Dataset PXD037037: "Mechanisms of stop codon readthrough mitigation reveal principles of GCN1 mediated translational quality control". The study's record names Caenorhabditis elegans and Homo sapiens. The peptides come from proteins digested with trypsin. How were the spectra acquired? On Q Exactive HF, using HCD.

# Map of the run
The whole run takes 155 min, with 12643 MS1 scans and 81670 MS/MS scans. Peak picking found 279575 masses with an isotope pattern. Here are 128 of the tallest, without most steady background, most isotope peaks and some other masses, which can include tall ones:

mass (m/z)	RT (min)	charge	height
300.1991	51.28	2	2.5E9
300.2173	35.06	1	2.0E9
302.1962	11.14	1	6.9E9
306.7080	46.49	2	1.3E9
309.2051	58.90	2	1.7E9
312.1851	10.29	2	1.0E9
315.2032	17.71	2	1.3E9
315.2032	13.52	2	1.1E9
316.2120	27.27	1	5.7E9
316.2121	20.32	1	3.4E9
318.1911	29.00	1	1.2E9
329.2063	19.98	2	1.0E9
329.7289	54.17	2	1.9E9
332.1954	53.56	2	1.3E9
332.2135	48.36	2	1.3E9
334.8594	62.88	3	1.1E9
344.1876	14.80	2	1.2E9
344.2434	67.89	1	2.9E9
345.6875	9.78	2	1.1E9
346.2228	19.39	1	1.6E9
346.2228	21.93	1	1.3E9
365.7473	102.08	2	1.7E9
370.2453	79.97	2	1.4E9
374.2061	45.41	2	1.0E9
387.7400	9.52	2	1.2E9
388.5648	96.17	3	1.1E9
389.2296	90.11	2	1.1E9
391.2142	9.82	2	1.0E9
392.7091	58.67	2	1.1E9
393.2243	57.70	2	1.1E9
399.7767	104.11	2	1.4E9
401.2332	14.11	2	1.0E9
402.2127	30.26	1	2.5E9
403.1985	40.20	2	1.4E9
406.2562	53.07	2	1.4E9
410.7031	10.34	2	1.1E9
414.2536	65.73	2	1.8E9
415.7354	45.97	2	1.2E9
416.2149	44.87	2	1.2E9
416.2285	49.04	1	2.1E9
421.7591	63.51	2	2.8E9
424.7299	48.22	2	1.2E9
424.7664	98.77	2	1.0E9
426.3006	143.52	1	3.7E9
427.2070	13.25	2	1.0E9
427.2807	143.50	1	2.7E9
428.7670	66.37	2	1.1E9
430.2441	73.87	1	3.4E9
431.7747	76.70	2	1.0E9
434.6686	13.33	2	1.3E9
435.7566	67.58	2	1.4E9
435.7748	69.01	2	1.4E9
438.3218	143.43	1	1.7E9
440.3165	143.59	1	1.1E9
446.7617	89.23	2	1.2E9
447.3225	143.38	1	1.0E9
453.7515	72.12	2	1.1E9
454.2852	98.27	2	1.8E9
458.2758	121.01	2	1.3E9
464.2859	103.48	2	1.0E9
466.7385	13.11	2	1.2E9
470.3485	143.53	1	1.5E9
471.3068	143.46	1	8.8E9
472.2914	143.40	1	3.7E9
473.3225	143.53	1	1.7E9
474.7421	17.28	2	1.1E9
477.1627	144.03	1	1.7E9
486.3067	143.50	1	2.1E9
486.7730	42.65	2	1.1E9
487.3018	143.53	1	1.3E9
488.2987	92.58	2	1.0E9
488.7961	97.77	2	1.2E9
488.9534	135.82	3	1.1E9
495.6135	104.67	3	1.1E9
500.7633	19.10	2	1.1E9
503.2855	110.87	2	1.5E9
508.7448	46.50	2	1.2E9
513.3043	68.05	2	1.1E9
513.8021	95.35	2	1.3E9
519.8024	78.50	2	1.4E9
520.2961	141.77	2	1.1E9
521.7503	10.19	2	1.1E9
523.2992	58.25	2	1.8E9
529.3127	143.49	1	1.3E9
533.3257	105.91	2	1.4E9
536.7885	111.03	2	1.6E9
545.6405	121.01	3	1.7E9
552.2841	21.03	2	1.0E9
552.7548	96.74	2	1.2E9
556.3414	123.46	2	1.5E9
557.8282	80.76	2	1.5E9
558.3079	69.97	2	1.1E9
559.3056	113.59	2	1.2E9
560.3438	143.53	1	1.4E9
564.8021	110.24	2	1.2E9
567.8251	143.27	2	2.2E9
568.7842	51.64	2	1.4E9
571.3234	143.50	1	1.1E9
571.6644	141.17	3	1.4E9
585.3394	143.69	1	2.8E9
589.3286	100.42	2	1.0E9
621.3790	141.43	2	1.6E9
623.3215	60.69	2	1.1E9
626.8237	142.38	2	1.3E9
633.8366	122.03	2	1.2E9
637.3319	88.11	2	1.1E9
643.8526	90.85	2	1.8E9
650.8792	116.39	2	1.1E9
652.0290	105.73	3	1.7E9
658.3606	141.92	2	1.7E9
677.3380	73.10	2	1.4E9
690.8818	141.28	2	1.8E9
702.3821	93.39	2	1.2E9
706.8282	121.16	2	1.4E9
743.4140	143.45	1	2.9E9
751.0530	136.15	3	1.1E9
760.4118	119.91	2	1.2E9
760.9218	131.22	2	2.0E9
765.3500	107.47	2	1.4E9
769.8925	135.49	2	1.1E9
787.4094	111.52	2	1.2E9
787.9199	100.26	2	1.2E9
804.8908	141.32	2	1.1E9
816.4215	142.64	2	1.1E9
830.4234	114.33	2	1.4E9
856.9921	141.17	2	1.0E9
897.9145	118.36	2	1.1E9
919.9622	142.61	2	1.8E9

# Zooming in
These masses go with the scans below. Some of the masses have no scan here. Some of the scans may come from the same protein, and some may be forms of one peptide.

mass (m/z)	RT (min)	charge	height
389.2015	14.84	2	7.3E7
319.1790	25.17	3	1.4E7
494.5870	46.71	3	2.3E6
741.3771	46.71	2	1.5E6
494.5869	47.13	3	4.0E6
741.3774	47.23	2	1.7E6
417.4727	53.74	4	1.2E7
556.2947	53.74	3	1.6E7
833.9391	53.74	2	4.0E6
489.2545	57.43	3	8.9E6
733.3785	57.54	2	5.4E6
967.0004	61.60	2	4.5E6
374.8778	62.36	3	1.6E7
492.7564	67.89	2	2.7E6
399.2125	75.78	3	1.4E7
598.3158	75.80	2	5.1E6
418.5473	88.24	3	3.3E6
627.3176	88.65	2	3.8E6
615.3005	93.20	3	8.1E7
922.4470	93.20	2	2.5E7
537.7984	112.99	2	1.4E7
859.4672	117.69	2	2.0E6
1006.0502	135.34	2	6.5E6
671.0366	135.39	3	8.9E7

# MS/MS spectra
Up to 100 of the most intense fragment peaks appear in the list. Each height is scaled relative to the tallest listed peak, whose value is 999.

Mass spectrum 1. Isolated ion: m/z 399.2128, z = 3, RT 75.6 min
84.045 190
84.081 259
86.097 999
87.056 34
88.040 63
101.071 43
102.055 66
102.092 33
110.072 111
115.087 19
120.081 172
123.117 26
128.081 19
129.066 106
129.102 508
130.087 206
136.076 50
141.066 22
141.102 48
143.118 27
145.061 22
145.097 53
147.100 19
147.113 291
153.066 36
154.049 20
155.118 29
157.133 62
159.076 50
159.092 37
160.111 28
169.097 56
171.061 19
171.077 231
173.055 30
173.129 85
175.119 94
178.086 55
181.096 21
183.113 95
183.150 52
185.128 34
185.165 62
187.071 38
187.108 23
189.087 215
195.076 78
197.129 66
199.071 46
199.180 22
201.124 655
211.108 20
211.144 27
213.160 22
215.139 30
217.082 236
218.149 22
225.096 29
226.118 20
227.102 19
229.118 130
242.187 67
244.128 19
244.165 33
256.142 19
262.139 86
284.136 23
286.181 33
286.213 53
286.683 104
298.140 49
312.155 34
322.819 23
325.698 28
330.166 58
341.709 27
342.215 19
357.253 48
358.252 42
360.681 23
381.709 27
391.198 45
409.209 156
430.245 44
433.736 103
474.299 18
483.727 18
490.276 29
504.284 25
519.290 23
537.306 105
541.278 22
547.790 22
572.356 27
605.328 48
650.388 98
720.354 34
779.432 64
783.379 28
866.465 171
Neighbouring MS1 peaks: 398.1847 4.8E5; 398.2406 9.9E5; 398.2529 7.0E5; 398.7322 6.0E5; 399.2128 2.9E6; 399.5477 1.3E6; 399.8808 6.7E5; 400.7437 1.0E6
Identified fragments: {"84.045": "imm E-H2O", "84.081": "imm K-NH3", "86.097": "imm L/I", "88.040": "imm D", "102.055": "imm E", "120.081": "imm F", "129.102": "y1-H2O", "130.087": "y1-NH3", "147.113": "y1", "173.129": "LS-CO internal", "183.113": "LS-H2O internal", "189.087": "a2", "199.071": "b2-H2O", "201.124": "LS internal", "217.082": "b2", "229.118": "DL internal", "242.187": "IK internal", "244.128": "y2-H2O", "262.139": "y2", "312.155": "b3-H2O", "325.698": "y5 2+", "330.166": "b3", "381.709": "y6-NH3 2+", "391.198": "y3-H2O", "409.209": "y3", "433.736": "y7 2+", "490.276": "y8 2+", "504.284": "IKFD internal", "519.290": "y4-H2O", "537.306": "y4", "547.790": "y9 2+", "650.388": "y5", "779.432": "y6", "866.465": "y7"}
Interpretation: TDLSEIKFDK [99%]
From: Vitellogenin-5 (vit-5, P06125) (or a close relative)

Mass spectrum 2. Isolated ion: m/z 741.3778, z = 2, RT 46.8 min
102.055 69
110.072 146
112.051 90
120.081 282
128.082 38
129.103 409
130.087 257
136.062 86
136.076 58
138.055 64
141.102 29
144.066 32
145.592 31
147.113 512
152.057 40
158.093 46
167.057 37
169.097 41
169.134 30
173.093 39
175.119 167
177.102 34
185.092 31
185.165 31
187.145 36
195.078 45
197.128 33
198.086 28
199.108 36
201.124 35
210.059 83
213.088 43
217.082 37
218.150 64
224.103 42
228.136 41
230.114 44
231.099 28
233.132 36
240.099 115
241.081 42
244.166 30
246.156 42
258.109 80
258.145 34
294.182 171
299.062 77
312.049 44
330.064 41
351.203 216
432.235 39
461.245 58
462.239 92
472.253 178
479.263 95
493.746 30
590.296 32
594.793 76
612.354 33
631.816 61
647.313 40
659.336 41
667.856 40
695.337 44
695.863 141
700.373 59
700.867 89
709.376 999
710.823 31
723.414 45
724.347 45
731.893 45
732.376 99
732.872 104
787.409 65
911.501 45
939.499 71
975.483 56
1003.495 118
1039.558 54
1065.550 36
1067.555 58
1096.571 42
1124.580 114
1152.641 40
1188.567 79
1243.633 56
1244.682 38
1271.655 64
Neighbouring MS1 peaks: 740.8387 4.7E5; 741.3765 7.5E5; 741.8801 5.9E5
Identified fragments: {"102.055": "imm E", "120.081": "imm F", "129.103": "y1-H2O", "130.087": "y1-NH3", "147.113": "y1", "197.128": "b2-CH4SO", "233.132": "a2", "294.182": "y2", "351.203": "y3", "462.239": "y4-NH3", "479.263": "y4", "590.296": "y5-H2O", "594.793": "b10 2+", "667.856": "y11 2+", "695.337": "y6", "709.376": "precursor-CH4SO 2+", "723.414": "b6-CH4SO", "732.376": "precursor-H2O 2+", "732.872": "precursor-H2O 2+ M+1", "787.409": "b6", "1003.495": "b8", "1067.555": "b9-CH4SO", "1188.567": "b10"}
Interpretation: M[+15.9949]IREIQSEQGFK [98%]
From: Vitellogenin-5 (vit-5, P06125) (or a close relative)

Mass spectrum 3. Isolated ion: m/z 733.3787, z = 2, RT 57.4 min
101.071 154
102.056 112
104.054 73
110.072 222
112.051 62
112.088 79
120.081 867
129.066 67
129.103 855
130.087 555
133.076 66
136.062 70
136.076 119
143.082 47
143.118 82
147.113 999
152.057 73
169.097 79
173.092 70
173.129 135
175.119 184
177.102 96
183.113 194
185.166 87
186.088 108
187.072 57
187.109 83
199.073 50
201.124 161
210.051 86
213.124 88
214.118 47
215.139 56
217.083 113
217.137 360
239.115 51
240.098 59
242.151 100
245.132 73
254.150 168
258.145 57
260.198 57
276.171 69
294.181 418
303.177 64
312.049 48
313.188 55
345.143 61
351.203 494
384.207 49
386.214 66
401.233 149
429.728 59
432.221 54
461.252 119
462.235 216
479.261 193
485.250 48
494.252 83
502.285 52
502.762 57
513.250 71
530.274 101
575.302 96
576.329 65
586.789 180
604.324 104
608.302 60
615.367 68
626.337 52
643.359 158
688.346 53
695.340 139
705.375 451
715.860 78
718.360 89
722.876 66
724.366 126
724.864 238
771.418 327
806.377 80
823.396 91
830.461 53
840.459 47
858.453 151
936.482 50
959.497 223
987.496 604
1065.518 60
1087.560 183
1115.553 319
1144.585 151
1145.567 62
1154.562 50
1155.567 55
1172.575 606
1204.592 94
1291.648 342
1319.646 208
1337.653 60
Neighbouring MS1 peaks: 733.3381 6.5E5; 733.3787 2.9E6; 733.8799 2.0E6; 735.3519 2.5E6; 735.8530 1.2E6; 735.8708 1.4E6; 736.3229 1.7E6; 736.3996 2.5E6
Compared with scan 2, the neutral mass is about 16.00 Da lighter. Shared peaks include scan 2's y1, y2, y3, y4 and y6. Shifted by that mass, divided by the ion's charge: scan 2's b6 to 771.418, b8 to 987.496, b10 to 1172.575, b10 2+ to 586.789.
Identified fragments: {"101.071": "imm Q", "102.056": "imm E", "104.054": "imm M", "112.088": "imm R-NH3", "120.081": "imm F", "129.103": "y1-H2O", "130.087": "y1-NH3", "147.113": "y1", "186.088": "QG internal", "199.073": "SE-H2O internal", "217.083": "SE internal", "217.137": "a2", "242.151": "IQ internal", "245.132": "b2", "276.171": "y2-H2O", "294.181": "y2", "345.143": "QSE internal", "351.203": "y3", "384.207": "b3-NH3", "386.214": "b6 2+", "401.233": "b3", "429.728": "b7 2+", "461.252": "y4-H2O", "462.235": "y4-NH3", "479.261": "y4", "485.250": "b8-H2O 2+", "494.252": "b8 2+", "502.285": "a4", "513.250": "b4-NH3", "530.274": "b4", "586.789": "b10 2+", "608.302": "y5", "615.367": "a5", "626.337": "b5-NH3", "643.359": "b5", "695.340": "y6", "724.366": "precursor-H2O 2+", "724.864": "precursor-NH3 2+", "771.418": "b6", "806.377": "y7-NH3", "823.396": "y7", "830.461": "a7", "858.453": "b7", "936.482": "y8", "959.497": "a8", "987.496": "b8", "1065.518": "y9", "1087.560": "a9", "1115.553": "b9", "1144.585": "a10", "1154.562": "b10-H2O", "1155.567": "b10-H2O M+1", "1172.575": "b10", "1204.592": "y10-NH3", "1291.648": "a11", "1319.646": "b11"}
Interpretation: MIREIQSEQGFK [99%]
From: Vitellogenin-5 (vit-5, P06125) (or a close relative)

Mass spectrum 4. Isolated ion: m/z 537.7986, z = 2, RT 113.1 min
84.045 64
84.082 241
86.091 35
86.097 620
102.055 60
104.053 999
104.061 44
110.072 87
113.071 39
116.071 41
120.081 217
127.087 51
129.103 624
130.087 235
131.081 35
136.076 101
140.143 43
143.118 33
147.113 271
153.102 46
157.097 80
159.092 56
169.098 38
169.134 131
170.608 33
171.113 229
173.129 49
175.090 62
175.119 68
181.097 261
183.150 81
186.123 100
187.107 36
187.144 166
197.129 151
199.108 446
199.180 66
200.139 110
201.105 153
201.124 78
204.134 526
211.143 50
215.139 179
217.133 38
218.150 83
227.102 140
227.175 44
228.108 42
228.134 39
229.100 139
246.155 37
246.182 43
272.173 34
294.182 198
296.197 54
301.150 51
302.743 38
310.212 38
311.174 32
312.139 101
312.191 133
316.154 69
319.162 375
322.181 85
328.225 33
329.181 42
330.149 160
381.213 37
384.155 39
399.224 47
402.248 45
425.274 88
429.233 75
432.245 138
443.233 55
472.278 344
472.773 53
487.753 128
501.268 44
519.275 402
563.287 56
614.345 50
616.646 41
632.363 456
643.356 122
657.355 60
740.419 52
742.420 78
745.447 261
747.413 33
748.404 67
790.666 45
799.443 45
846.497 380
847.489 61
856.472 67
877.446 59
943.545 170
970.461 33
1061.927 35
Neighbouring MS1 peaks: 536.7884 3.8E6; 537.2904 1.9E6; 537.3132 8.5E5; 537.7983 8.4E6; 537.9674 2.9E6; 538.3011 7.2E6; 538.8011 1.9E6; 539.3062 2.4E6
Identified fragments: {"84.082": "imm K-NH3", "86.097": "imm L/I", "104.053": "imm M", "129.103": "y1-H2O", "130.087": "y1-NH3", "147.113": "y1", "171.113": "PT-CO internal", "173.129": "LS-CO internal", "181.097": "PT-H2O internal", "186.123": "y2-H2O", "187.107": "y2-NH3", "187.144": "TI-CO internal", "197.129": "TI-H2O internal", "199.108": "PT internal", "199.180": "IL-CO internal", "201.105": "a2", "201.124": "LS internal", "204.134": "y2", "215.139": "TI internal", "227.175": "IL internal", "229.100": "b2", "294.182": "PTI-H2O internal", "301.150": "y3-H2O", "310.212": "TIL-H2O internal", "312.139": "b3-H2O", "312.191": "PTI internal", "319.162": "y3", "328.225": "TIL internal", "330.149": "b3", "425.274": "PTIL internal", "429.233": "LSIN[+0.9840] internal", "432.245": "y4", "443.233": "b4", "472.278": "y9 2+", "501.268": "y5-H2O", "519.275": "y5", "614.345": "y6-H2O", "632.363": "y6", "643.356": "b6", "745.447": "y7", "846.497": "y8", "943.545": "y9"}
Interpretation: MPTILSIN[+0.9840]GK [99%]
From: Vitellogenin-5 (vit-5, P06125) (or a close relative)

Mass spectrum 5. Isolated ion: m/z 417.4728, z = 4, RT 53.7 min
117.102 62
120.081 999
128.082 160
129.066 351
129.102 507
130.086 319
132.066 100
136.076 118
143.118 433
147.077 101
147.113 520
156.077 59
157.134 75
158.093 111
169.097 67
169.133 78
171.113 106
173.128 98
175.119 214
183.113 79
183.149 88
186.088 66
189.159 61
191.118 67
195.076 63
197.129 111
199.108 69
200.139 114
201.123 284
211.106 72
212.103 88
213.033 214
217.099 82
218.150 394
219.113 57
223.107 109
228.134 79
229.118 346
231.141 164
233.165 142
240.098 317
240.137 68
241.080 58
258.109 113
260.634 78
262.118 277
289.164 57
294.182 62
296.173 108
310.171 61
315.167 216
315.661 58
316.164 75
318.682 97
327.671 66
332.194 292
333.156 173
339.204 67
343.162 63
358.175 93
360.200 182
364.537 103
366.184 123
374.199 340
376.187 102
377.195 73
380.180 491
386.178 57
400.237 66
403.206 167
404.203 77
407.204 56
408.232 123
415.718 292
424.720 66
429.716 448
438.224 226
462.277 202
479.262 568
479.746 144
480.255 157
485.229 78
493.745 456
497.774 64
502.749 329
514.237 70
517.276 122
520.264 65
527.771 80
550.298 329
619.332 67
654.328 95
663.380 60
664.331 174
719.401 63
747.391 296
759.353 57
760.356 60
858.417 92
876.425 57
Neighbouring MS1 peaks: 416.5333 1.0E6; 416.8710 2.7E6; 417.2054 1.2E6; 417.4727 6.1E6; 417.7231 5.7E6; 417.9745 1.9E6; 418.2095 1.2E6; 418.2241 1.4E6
Identified fragments: {"120.081": "imm F", "129.102": "y1-H2O", "130.086": "y1-NH3", "147.113": "y1", "158.093": "NA-CO internal", "186.088": "NA internal", "191.118": "AF-CO internal", "200.139": "y2-H2O", "201.123": "y2-NH3", "211.106": "EV-H2O internal", "218.150": "y2", "219.113": "AF internal", "228.134": "VQ internal", "229.118": "EV internal", "240.098": "b2-H2O", "240.137": "y4 2+", "241.080": "b2-NH3", "258.109": "b2", "262.118": "FN internal", "315.167": "y3-NH3", "315.661": "b5-H2O 2+", "332.194": "y3", "333.156": "AFN internal", "380.180": "b6-H2O 2+", "429.716": "b7-H2O 2+", "479.262": "y4", "493.745": "b8-H2O 2+", "502.749": "b8 2+", "520.264": "PHRE internal", "550.298": "y5", "619.332": "PHREV internal", "663.380": "y6", "747.391": "PHREVQ internal", "759.353": "b6-H2O", "858.417": "b7-H2O", "876.425": "b7"}
Interpretation: EQPHREVQLAFNAK [99%]
From: Vitellogenin-5 (vit-5, P06125)

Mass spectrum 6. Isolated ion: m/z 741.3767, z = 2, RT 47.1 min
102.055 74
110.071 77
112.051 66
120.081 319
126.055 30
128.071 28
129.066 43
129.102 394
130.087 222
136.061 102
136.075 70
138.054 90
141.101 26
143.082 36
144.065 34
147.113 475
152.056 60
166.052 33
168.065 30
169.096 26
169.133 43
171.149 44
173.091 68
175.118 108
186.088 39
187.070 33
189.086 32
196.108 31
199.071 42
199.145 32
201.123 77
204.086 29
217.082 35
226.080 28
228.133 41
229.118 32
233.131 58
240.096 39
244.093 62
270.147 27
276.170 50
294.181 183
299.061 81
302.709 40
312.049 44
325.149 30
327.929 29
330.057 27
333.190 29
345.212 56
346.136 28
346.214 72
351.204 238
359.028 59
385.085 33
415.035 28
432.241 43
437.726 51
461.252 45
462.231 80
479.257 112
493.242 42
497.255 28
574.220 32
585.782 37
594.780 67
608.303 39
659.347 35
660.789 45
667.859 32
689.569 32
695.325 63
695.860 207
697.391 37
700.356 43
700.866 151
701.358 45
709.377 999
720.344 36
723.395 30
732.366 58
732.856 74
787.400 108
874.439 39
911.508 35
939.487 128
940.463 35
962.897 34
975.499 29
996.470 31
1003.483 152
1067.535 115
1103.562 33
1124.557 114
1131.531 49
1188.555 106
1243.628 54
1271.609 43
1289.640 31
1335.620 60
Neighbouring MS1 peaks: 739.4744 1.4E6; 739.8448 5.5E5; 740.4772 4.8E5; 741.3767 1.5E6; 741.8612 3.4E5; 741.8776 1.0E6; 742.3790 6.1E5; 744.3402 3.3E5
The same precursor as scan 2 and at about the same time. Shared peaks include scan 2's b10, b10 2+, y1, y2, y3, y4, y6 and y11 2+.
Identified fragments: {"102.055": "imm E", "120.081": "imm F", "129.102": "y1-H2O", "130.087": "y1-NH3", "147.113": "y1", "233.131": "a2", "276.170": "y2-H2O", "294.181": "y2", "333.190": "y3-H2O", "351.204": "y3", "437.726": "b7 2+", "462.231": "y4-NH3", "479.257": "y4", "493.242": "b8-H2O 2+", "585.782": "b10-H2O 2+", "594.780": "b10 2+", "608.303": "y5", "659.347": "b5", "667.859": "y11 2+", "695.325": "y6", "732.366": "precursor-H2O 2+", "732.856": "precursor-NH3 2+", "787.400": "b6", "874.439": "b7", "939.487": "b8-CH4SO", "1003.483": "b8", "1067.535": "b9-CH4SO", "1124.557": "b10-CH4SO", "1131.531": "b9", "1188.555": "b10", "1335.620": "b11"}
Interpretation: M[+15.9949]IREIQSEQGFK [99%]
From: Vitellogenin-5 (vit-5, P06125) (or a close relative)

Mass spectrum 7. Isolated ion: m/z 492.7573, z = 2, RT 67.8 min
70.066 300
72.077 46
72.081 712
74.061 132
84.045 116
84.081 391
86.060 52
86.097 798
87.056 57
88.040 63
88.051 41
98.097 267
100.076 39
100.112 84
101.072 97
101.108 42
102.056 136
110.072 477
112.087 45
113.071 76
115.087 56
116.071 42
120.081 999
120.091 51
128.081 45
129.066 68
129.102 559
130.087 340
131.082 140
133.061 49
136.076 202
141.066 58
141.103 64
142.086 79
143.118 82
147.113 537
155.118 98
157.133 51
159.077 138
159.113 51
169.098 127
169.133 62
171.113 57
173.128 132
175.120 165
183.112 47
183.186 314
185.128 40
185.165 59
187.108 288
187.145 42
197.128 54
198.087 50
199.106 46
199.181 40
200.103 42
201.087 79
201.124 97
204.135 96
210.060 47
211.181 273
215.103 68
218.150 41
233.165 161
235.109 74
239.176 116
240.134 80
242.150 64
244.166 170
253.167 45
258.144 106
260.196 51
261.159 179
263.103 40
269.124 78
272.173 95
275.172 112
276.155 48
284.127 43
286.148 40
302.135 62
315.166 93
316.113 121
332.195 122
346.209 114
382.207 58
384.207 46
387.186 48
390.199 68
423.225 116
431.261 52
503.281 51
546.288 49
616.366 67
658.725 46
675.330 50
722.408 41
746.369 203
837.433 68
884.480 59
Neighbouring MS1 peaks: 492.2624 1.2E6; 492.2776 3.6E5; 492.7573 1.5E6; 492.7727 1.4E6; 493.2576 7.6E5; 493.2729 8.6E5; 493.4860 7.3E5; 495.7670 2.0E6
Identified fragments: {"84.045": "imm E-H2O", "84.081": "imm K-NH3", "86.097": "imm L/I", "88.040": "imm D", "101.108": "imm K", "102.056": "imm E", "120.081": "imm F", "129.102": "y1-H2O", "130.087": "y1-NH3", "147.113": "y1", "235.109": "a2", "258.144": "y2-H2O", "263.103": "b2", "276.155": "y2", "390.199": "IFE internal", "423.225": "y3", "722.408": "y5", "837.433": "y6"}
Interpretation: FDK[+58.0055]IFEK [70%]; or something unlisted [30%]
From: Vitellogenin-5 (vit-5, P06125) (or a close relative), if the peptide is right

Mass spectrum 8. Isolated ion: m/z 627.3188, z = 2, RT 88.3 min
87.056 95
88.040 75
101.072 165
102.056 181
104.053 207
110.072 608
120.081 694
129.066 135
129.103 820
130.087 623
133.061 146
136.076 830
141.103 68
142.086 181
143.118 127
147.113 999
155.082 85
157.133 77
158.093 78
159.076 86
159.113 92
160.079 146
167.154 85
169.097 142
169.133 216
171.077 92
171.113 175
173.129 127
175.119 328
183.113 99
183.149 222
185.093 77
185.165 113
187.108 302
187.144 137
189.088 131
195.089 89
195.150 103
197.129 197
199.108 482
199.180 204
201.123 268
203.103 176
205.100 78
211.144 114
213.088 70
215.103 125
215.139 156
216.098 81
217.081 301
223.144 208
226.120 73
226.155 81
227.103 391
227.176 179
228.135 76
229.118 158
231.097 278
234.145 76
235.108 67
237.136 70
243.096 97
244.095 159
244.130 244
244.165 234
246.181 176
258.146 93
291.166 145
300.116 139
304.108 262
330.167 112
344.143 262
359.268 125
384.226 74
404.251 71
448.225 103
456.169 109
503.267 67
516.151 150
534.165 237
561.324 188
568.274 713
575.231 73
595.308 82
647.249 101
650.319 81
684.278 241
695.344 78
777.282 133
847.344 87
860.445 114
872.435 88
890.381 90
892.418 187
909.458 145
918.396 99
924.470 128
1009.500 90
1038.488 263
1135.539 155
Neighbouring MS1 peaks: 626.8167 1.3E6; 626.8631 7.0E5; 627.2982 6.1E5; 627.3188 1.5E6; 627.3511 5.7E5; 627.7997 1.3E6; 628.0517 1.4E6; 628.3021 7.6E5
Identified fragments: {"88.040": "imm D", "102.056": "imm E", "120.081": "imm F", "129.103": "y1-H2O", "130.087": "y1-NH3", "147.113": "y1", "189.088": "a2", "217.081": "b2", "244.130": "y2-H2O", "330.167": "b3", "568.274": "y9-NH3 2+", "595.308": "y4", "924.470": "y7", "1135.539": "y9-NH3"}
Interpretation: TDLSEIK[+58.0055]FDK [35%]; or something unlisted [65%]
From: Vitellogenin-5 (vit-5, P06125) (or a close relative), if the peptide is right

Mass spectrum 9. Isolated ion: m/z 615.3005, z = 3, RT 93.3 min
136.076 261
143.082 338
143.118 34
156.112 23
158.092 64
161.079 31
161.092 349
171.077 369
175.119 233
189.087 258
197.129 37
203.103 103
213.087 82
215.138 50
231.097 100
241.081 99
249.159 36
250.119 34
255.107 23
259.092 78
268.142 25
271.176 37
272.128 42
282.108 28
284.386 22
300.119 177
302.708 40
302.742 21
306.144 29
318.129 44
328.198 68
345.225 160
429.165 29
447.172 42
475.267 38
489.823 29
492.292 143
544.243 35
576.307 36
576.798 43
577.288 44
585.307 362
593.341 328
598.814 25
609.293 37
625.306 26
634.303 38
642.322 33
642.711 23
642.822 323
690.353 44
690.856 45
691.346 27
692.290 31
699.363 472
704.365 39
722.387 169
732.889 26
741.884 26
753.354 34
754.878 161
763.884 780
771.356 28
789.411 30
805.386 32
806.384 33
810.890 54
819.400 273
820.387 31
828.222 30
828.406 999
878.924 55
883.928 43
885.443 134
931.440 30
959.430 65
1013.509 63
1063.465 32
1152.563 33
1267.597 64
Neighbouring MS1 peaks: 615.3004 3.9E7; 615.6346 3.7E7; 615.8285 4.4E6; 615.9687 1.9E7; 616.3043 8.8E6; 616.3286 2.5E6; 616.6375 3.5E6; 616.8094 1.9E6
Identified fragments: {"136.076": "imm Y", "158.092": "y1-NH3", "161.092": "a2", "171.077": "b2-H2O", "175.119": "y1", "189.087": "b2", "203.103": "TE-CO internal", "213.087": "TE-H2O internal", "231.097": "TE internal", "241.081": "EE-H2O internal", "259.092": "EE internal", "271.176": "y2-NH3", "300.119": "b3-H2O", "306.144": "TFG internal", "318.129": "b3", "328.198": "y3-NH3", "345.225": "y3", "429.165": "b4-H2O", "447.172": "b4", "475.267": "y4-NH3", "492.292": "y4", "576.307": "y5-NH3", "576.798": "y9-NH3 2+", "585.307": "y9 2+", "593.341": "y5", "609.293": "precursor-H2O 3+", "634.303": "y10-NH3 2+", "642.822": "y10 2+", "690.353": "y11-H2O 2+", "690.856": "y11-NH3 2+", "699.363": "y11 2+", "704.365": "y6-H2O", "722.387": "y6", "754.878": "y12-H2O 2+", "763.884": "y12 2+", "819.400": "y13-H2O 2+", "828.406": "y13 2+", "878.924": "y14 2+", "885.443": "y7", "1013.509": "y8", "1267.597": "y10-NH3"}
Interpretation: STEEIDRQYETFGLR [99%]
From: Vitellogenin-5 (vit-5, P06125) (or a close relative)

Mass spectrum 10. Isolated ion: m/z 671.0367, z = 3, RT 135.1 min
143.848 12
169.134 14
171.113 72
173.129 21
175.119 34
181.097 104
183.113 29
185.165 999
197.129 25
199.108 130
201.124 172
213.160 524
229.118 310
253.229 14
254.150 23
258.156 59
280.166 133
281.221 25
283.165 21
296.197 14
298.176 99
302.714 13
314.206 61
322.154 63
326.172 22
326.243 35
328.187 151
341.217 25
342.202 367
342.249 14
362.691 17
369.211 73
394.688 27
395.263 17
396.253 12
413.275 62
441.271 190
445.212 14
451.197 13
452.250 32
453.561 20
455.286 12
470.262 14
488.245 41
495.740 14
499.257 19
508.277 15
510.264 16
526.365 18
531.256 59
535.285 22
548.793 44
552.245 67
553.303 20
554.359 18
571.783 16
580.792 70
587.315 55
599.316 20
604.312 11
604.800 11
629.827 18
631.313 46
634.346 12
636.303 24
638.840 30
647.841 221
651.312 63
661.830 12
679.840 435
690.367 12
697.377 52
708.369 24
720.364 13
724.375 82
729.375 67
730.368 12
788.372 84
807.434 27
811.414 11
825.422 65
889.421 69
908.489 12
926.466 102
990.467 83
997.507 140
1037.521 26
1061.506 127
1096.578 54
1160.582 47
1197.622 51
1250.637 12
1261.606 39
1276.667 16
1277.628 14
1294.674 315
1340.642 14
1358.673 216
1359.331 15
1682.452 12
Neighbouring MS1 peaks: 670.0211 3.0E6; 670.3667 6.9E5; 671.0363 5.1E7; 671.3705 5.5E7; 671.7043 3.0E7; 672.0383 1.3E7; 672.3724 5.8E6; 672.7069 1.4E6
Identified fragments: {"169.134": "VP-CO internal", "171.113": "VA internal", "173.129": "TV-CO internal", "175.119": "y1", "181.097": "PT-H2O internal", "183.113": "TV-H2O internal", "185.165": "a2", "197.129": "VP internal", "199.108": "PT internal", "201.124": "TV internal", "213.160": "b2", "229.118": "LD internal", "258.156": "y2-CH4SO", "280.166": "VPT-H2O internal", "298.176": "VPT internal", "322.154": "y2", "326.243": "b3", "328.187": "VLD internal", "342.202": "LDI internal", "362.691": "y6-CH4SO 2+", "369.211": "PTVA internal", "394.688": "y6 2+", "413.275": "a4", "441.271": "b4", "445.212": "y7 2+", "451.197": "y3", "470.262": "PTVAT internal", "488.245": "y4-CH4SO", "495.740": "y8 2+", "499.257": "y9-CH4SO 2+", "531.256": "y9 2+", "548.793": "y10-CH4SO 2+", "552.245": "y4", "554.359": "b5", "571.783": "y10-H2O 2+", "580.792": "y10 2+", "587.315": "y5-CH4SO", "599.316": "y11-CH4SO 2+", "631.313": "y11 2+", "647.841": "y12-CH4SO 2+", "651.312": "y5", "679.840": "y12 2+", "697.377": "y13-CH4SO 2+", "720.364": "y13-H2O 2+", "724.375": "y6-CH4SO", "729.375": "y13 2+", "788.372": "y6", "825.422": "y7-CH4SO", "889.421": "y7", "926.466": "y8-CH4SO", "990.467": "y8", "997.507": "y9-CH4SO", "1061.506": "y9", "1096.578": "y10-CH4SO", "1160.582": "y10", "1197.622": "y11-CH4SO", "1294.674": "y12-CH4SO", "1358.673": "y12"}
Interpretation: LVLDIVPTVATTHVTEM[+15.9949]R [99%]
From: Vitellogenin-5 (vit-5, P06125) (or a close relative)

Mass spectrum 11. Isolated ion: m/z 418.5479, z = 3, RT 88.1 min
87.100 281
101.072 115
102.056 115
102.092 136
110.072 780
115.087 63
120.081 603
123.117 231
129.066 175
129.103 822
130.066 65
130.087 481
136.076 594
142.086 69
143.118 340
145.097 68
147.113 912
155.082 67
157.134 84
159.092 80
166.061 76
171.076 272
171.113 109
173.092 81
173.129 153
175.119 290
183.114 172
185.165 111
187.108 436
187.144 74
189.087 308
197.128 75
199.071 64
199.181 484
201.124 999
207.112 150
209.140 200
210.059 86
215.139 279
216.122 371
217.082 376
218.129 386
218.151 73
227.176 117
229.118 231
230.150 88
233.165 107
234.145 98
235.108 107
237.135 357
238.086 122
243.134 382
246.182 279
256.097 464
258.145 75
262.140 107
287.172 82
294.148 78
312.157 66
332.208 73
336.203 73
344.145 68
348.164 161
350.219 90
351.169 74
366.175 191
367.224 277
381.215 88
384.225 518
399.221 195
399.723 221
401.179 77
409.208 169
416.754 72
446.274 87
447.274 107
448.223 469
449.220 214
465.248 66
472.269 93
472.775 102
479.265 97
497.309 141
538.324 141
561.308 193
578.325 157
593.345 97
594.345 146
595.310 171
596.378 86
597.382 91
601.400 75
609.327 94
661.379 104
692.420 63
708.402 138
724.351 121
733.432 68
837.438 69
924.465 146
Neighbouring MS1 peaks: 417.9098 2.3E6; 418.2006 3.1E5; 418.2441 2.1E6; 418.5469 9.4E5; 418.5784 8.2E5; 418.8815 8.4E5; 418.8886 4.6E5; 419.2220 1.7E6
Relative to scan 1, the neutral mass is about 58.01 Da heavier. Recurring here: that scan's b2, y1, y2 and y3. Moved by the same mass: that scan's y4 to 595.310, y6 to 837.438, y7 to 924.465.
Identified fragments: {"102.056": "imm E", "120.081": "imm F", "129.103": "y1-H2O", "130.087": "y1-NH3", "147.113": "y1", "189.087": "a2", "199.071": "b2-H2O", "217.082": "b2", "262.140": "y2", "312.157": "b3-H2O", "409.208": "y3", "595.310": "y4", "837.438": "y6", "924.465": "y7"}
Interpretation: TDLSEIK[+58.0055]FDK [75%]; or something unlisted [25%]
From: Vitellogenin-5 (vit-5, P06125) (or a close relative), if the peptide is right

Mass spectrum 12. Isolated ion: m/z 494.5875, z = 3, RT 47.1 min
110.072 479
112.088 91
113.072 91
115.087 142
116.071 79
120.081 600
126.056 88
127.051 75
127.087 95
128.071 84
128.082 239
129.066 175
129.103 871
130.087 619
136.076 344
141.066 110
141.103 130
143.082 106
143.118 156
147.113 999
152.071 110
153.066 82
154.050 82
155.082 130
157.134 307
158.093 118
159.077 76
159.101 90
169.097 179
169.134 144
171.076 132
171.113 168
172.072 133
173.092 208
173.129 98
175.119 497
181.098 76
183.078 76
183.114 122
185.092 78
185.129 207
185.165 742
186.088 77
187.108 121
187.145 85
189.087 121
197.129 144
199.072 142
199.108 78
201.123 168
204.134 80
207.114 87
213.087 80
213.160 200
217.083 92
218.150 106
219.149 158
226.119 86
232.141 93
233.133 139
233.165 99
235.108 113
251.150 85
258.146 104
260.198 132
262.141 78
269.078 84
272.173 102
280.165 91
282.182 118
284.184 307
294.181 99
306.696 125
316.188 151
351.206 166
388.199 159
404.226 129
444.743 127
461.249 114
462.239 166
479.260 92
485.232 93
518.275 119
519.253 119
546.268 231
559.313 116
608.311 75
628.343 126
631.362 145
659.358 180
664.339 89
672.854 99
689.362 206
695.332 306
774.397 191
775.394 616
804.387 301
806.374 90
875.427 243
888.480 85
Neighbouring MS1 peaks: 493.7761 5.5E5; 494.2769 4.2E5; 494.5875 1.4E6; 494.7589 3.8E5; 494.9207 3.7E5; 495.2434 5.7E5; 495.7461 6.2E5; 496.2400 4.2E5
The same neutral mass as scan 2, in a different charge state and at about the same time. The peaks in common include that scan's y1, y2, y3, y4 and y6.
Identified fragments: {"112.088": "imm R-NH3", "120.081": "imm F", "129.103": "y1-H2O", "130.087": "y1-NH3", "147.113": "y1", "197.129": "b2-CH4SO", "233.133": "a2", "294.181": "y2", "351.206": "y3", "461.249": "y4-H2O", "462.239": "y4-NH3", "479.260": "y4", "518.275": "a4", "546.268": "b4", "608.311": "y5", "631.362": "a5", "659.358": "b5", "695.332": "y6", "806.374": "y7-NH3"}
Interpretation: M[+15.9949]IREIQSEQGFK [99%]
From: Vitellogenin-5 (vit-5, P06125) (or a close relative)

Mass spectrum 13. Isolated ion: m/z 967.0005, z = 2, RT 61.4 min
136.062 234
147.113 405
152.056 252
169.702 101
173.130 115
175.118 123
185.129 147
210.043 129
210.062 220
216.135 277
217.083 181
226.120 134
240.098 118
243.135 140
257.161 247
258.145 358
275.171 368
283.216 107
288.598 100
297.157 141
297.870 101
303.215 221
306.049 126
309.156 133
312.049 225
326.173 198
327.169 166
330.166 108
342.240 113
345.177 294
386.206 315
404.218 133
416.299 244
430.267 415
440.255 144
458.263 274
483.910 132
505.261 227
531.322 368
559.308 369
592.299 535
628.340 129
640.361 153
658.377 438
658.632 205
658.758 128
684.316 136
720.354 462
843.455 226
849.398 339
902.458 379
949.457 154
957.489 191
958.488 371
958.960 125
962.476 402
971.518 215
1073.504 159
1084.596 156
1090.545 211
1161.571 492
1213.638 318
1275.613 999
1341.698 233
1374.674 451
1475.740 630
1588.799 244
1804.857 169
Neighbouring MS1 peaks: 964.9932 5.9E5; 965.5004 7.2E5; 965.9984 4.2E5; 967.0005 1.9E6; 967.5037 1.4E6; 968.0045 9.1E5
Identified fragments: {"147.113": "y1", "216.135": "b2", "217.083": "SE internal", "243.135": "EI internal", "257.161": "y2-H2O", "258.145": "y2-NH3", "275.171": "y2", "327.169": "b3-H2O", "330.166": "SEI internal", "345.177": "b3", "386.206": "y3-H2O", "404.218": "y3", "430.267": "a4", "440.255": "b4-H2O", "458.263": "b4", "505.261": "y4", "559.308": "b5", "592.299": "y5", "640.361": "b6-H2O", "658.377": "b6", "720.354": "y6", "843.455": "b8", "849.398": "y7", "958.488": "precursor-NH3 2+", "962.476": "y8", "971.518": "b9", "1073.504": "y9-NH3", "1084.596": "b10", "1090.545": "y9", "1161.571": "y10", "1213.638": "b11", "1275.613": "y11", "1341.698": "b12", "1374.674": "y12", "1475.740": "y13", "1588.799": "y14"}
Interpretation: KSEITVNAQLEQSTEQK [99%]
From: Vitellogenin-5 (vit-5, P06125)

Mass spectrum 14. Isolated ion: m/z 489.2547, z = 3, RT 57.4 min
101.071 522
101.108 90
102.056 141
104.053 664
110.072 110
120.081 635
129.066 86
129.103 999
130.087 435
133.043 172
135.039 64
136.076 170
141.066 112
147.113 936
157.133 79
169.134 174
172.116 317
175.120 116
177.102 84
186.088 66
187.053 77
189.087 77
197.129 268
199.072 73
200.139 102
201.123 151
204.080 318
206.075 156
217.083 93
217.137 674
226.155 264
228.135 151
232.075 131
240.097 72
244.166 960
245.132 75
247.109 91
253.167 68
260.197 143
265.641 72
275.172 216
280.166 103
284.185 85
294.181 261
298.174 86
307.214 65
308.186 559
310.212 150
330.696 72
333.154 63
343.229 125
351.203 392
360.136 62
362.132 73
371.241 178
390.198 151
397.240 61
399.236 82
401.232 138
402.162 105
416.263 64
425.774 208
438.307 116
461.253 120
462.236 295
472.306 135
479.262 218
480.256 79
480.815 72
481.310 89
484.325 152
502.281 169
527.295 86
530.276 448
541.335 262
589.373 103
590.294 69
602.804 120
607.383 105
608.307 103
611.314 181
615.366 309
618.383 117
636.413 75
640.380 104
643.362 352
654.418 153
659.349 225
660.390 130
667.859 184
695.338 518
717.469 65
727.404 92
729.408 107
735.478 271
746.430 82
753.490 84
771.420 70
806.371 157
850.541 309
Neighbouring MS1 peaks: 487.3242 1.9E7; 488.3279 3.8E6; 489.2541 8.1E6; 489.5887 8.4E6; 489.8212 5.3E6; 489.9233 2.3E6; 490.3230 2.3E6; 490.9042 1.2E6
Same neutral mass as scan 3, at another charge and at about the same time. Recurring here: that scan's b5, b6, y1, y2, y3, y4, y5 and y6.
Identified fragments: {"101.071": "imm Q", "101.108": "imm K", "102.056": "imm E", "104.053": "imm M", "120.081": "imm F", "129.103": "y1-H2O", "130.087": "y1-NH3", "147.113": "y1", "201.123": "b3 2+", "217.137": "a2", "245.132": "b2", "265.641": "b4 2+", "294.181": "y2", "333.154": "QGF internal", "351.203": "y3", "399.236": "IRE internal", "401.232": "b3", "402.162": "SEQG internal", "461.253": "y4-H2O", "462.236": "y4-NH3", "479.262": "y4", "502.281": "a4", "527.295": "REIQ internal", "530.276": "b4", "590.294": "y5-H2O", "602.804": "y10-NH3 2+", "608.307": "y5", "611.314": "y10 2+", "615.366": "a5", "643.362": "b5", "659.349": "y11-NH3 2+", "667.859": "y11 2+", "695.338": "y6", "771.420": "b6", "806.371": "y7-NH3"}
Interpretation: MIREIQSEQGFK [99%]
From: Vitellogenin-5 (vit-5, P06125) (or a close relative)

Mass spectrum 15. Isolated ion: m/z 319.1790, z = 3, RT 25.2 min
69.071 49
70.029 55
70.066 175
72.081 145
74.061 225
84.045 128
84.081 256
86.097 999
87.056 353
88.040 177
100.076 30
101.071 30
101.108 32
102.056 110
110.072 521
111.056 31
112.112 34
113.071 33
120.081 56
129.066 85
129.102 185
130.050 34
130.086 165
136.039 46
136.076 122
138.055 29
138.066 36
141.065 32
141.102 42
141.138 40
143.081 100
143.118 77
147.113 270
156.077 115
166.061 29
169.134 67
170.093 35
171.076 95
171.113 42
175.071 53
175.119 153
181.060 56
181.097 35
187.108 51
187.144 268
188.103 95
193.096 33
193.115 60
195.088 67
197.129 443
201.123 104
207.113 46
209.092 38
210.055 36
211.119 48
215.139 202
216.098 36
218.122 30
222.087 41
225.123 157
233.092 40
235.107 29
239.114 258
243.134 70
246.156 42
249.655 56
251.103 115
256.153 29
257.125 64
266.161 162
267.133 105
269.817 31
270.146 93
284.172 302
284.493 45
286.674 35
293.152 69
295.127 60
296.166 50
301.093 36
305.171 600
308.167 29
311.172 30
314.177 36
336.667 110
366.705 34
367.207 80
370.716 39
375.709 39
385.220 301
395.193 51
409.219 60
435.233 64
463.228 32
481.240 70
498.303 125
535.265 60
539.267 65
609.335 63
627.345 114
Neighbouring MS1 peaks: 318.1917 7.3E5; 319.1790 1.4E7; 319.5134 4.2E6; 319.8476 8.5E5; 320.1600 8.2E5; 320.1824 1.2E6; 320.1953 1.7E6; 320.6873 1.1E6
Identified fragments: {"74.061": "y1 2+", "84.045": "imm E-H2O", "84.081": "imm K-NH3", "86.097": "imm L/I", "87.056": "a1", "101.108": "imm K", "102.056": "imm E", "110.072": "imm H", "129.102": "y1-H2O", "130.086": "y1-NH3", "147.113": "y1", "187.144": "TL-CO internal", "188.103": "a2", "193.115": "y3 2+", "197.129": "TL-H2O internal", "211.119": "TH-CO internal", "215.139": "TL internal", "216.098": "b2", "225.123": "LE-H2O internal", "239.114": "TH internal", "243.134": "LE internal", "249.655": "y4 2+", "266.161": "y2-H2O", "284.172": "y2", "305.171": "y5-H2O 2+", "311.172": "b3-H2O", "314.177": "y5 2+", "367.207": "y3-H2O", "370.716": "y6 2+", "385.220": "y3", "481.240": "EITH internal", "498.303": "y4", "609.335": "y5-H2O", "627.345": "y5"}
Interpretation: NTLEITHK [99%]
From: Vitellogenin-5 (vit-5, P06125) (or a close relative)

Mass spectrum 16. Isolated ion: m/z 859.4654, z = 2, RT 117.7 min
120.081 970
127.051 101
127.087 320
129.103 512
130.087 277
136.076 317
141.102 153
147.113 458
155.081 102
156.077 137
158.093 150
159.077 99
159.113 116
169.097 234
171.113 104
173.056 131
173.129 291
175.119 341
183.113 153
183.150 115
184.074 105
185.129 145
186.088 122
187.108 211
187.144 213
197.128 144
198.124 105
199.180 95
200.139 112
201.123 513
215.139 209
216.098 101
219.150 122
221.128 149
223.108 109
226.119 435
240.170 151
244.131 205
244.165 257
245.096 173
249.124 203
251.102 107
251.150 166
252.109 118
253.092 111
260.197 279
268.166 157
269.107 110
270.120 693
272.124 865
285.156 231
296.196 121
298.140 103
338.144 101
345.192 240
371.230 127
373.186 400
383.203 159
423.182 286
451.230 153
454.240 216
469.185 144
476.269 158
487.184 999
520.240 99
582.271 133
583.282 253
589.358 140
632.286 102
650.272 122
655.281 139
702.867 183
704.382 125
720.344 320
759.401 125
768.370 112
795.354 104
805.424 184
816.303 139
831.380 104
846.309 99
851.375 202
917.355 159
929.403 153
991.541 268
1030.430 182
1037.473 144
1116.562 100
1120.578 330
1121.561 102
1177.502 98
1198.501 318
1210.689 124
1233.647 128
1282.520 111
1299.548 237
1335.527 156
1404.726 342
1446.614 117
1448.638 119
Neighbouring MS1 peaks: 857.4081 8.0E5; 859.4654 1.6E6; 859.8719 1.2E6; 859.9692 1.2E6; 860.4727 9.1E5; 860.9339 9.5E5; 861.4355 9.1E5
Identified fragments: {"129.103": "y1-H2O", "130.087": "y1-NH3", "147.113": "y1", "173.129": "a2", "183.113": "b2-H2O", "201.123": "b2", "260.197": "y2", "285.156": "IGN internal", "296.196": "b3-H2O", "371.230": "b4", "476.269": "y4", "589.358": "y5", "702.867": "y12 2+", "704.382": "y6", "759.401": "y13 2+", "805.424": "y7", "991.541": "y8", "1120.578": "y9", "1233.647": "y10", "1404.726": "y12"}
Interpretation: VTIGNLEK[+58.0055]TDLSEIK [75%]; or something unlisted [25%]
From: Vitellogenin-5 (vit-5, P06125) (or a close relative), if the peptide is right

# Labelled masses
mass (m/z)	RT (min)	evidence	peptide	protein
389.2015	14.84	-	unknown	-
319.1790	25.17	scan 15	NTLEITHK	vit-5 (or a close relative)
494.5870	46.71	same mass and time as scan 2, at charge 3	M[+15.9949]IREIQSEQGFK	vit-5 (or a close relative)
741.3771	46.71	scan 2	M[+15.9949]IREIQSEQGFK	vit-5 (or a close relative)
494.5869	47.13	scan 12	M[+15.9949]IREIQSEQGFK	vit-5 (or a close relative)
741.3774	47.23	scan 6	M[+15.9949]IREIQSEQGFK	vit-5 (or a close relative)
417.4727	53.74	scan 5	EQPHREVQLAFNAK	vit-5
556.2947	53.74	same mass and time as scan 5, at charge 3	EQPHREVQLAFNAK	vit-5
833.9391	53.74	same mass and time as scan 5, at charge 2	EQPHREVQLAFNAK	vit-5
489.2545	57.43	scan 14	MIREIQSEQGFK	vit-5 (or a close relative)
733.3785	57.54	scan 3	MIREIQSEQGFK	vit-5 (or a close relative)
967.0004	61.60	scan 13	KSEITVNAQLEQSTEQK	vit-5
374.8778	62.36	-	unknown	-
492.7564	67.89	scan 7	FDK[+58.0055]IFEK (uncertain)	vit-5 (or a close relative), if the peptide is right
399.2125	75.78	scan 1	TDLSEIKFDK	vit-5 (or a close relative)
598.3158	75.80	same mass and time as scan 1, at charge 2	TDLSEIKFDK	vit-5 (or a close relative)
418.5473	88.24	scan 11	TDLSEIK[+58.0055]FDK (uncertain)	vit-5 (or a close relative), if the peptide is right
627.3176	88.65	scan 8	TDLSEIK[+58.0055]FDK (only a guess)	vit-5 (or a close relative), if the peptide is right
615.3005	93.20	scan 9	STEEIDRQYETFGLR	vit-5 (or a close relative)
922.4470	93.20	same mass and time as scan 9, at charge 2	STEEIDRQYETFGLR	vit-5 (or a close relative)
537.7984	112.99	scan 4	MPTILSIN[+0.9840]GK	vit-5 (or a close relative)
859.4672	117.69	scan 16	VTIGNLEK[+58.0055]TDLSEIK (uncertain)	vit-5 (or a close relative), if the peptide is right
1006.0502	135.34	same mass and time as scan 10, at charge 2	LVLDIVPTVATTHVTEM[+15.9949]R	vit-5 (or a close relative)
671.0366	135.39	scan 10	LVLDIVPTVATTHVTEM[+15.9949]R	vit-5 (or a close relative)

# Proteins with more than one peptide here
- Scans 1, 2, 3, 4, 5, 6, 9, 10, 12, 13, 14 and 15: 8 peptides of Vitellogenin-5 (vit-5, P06125). These scans cover residues 845-854, 866-883, 916-923, 970-984, 1032-1041, 1064-1075, 1145-1158 and 1164-1180 of its 1603 residues. 6 of the peptides could also come from a close relative. Scans 7, 8, 11 and 16 may belong here too.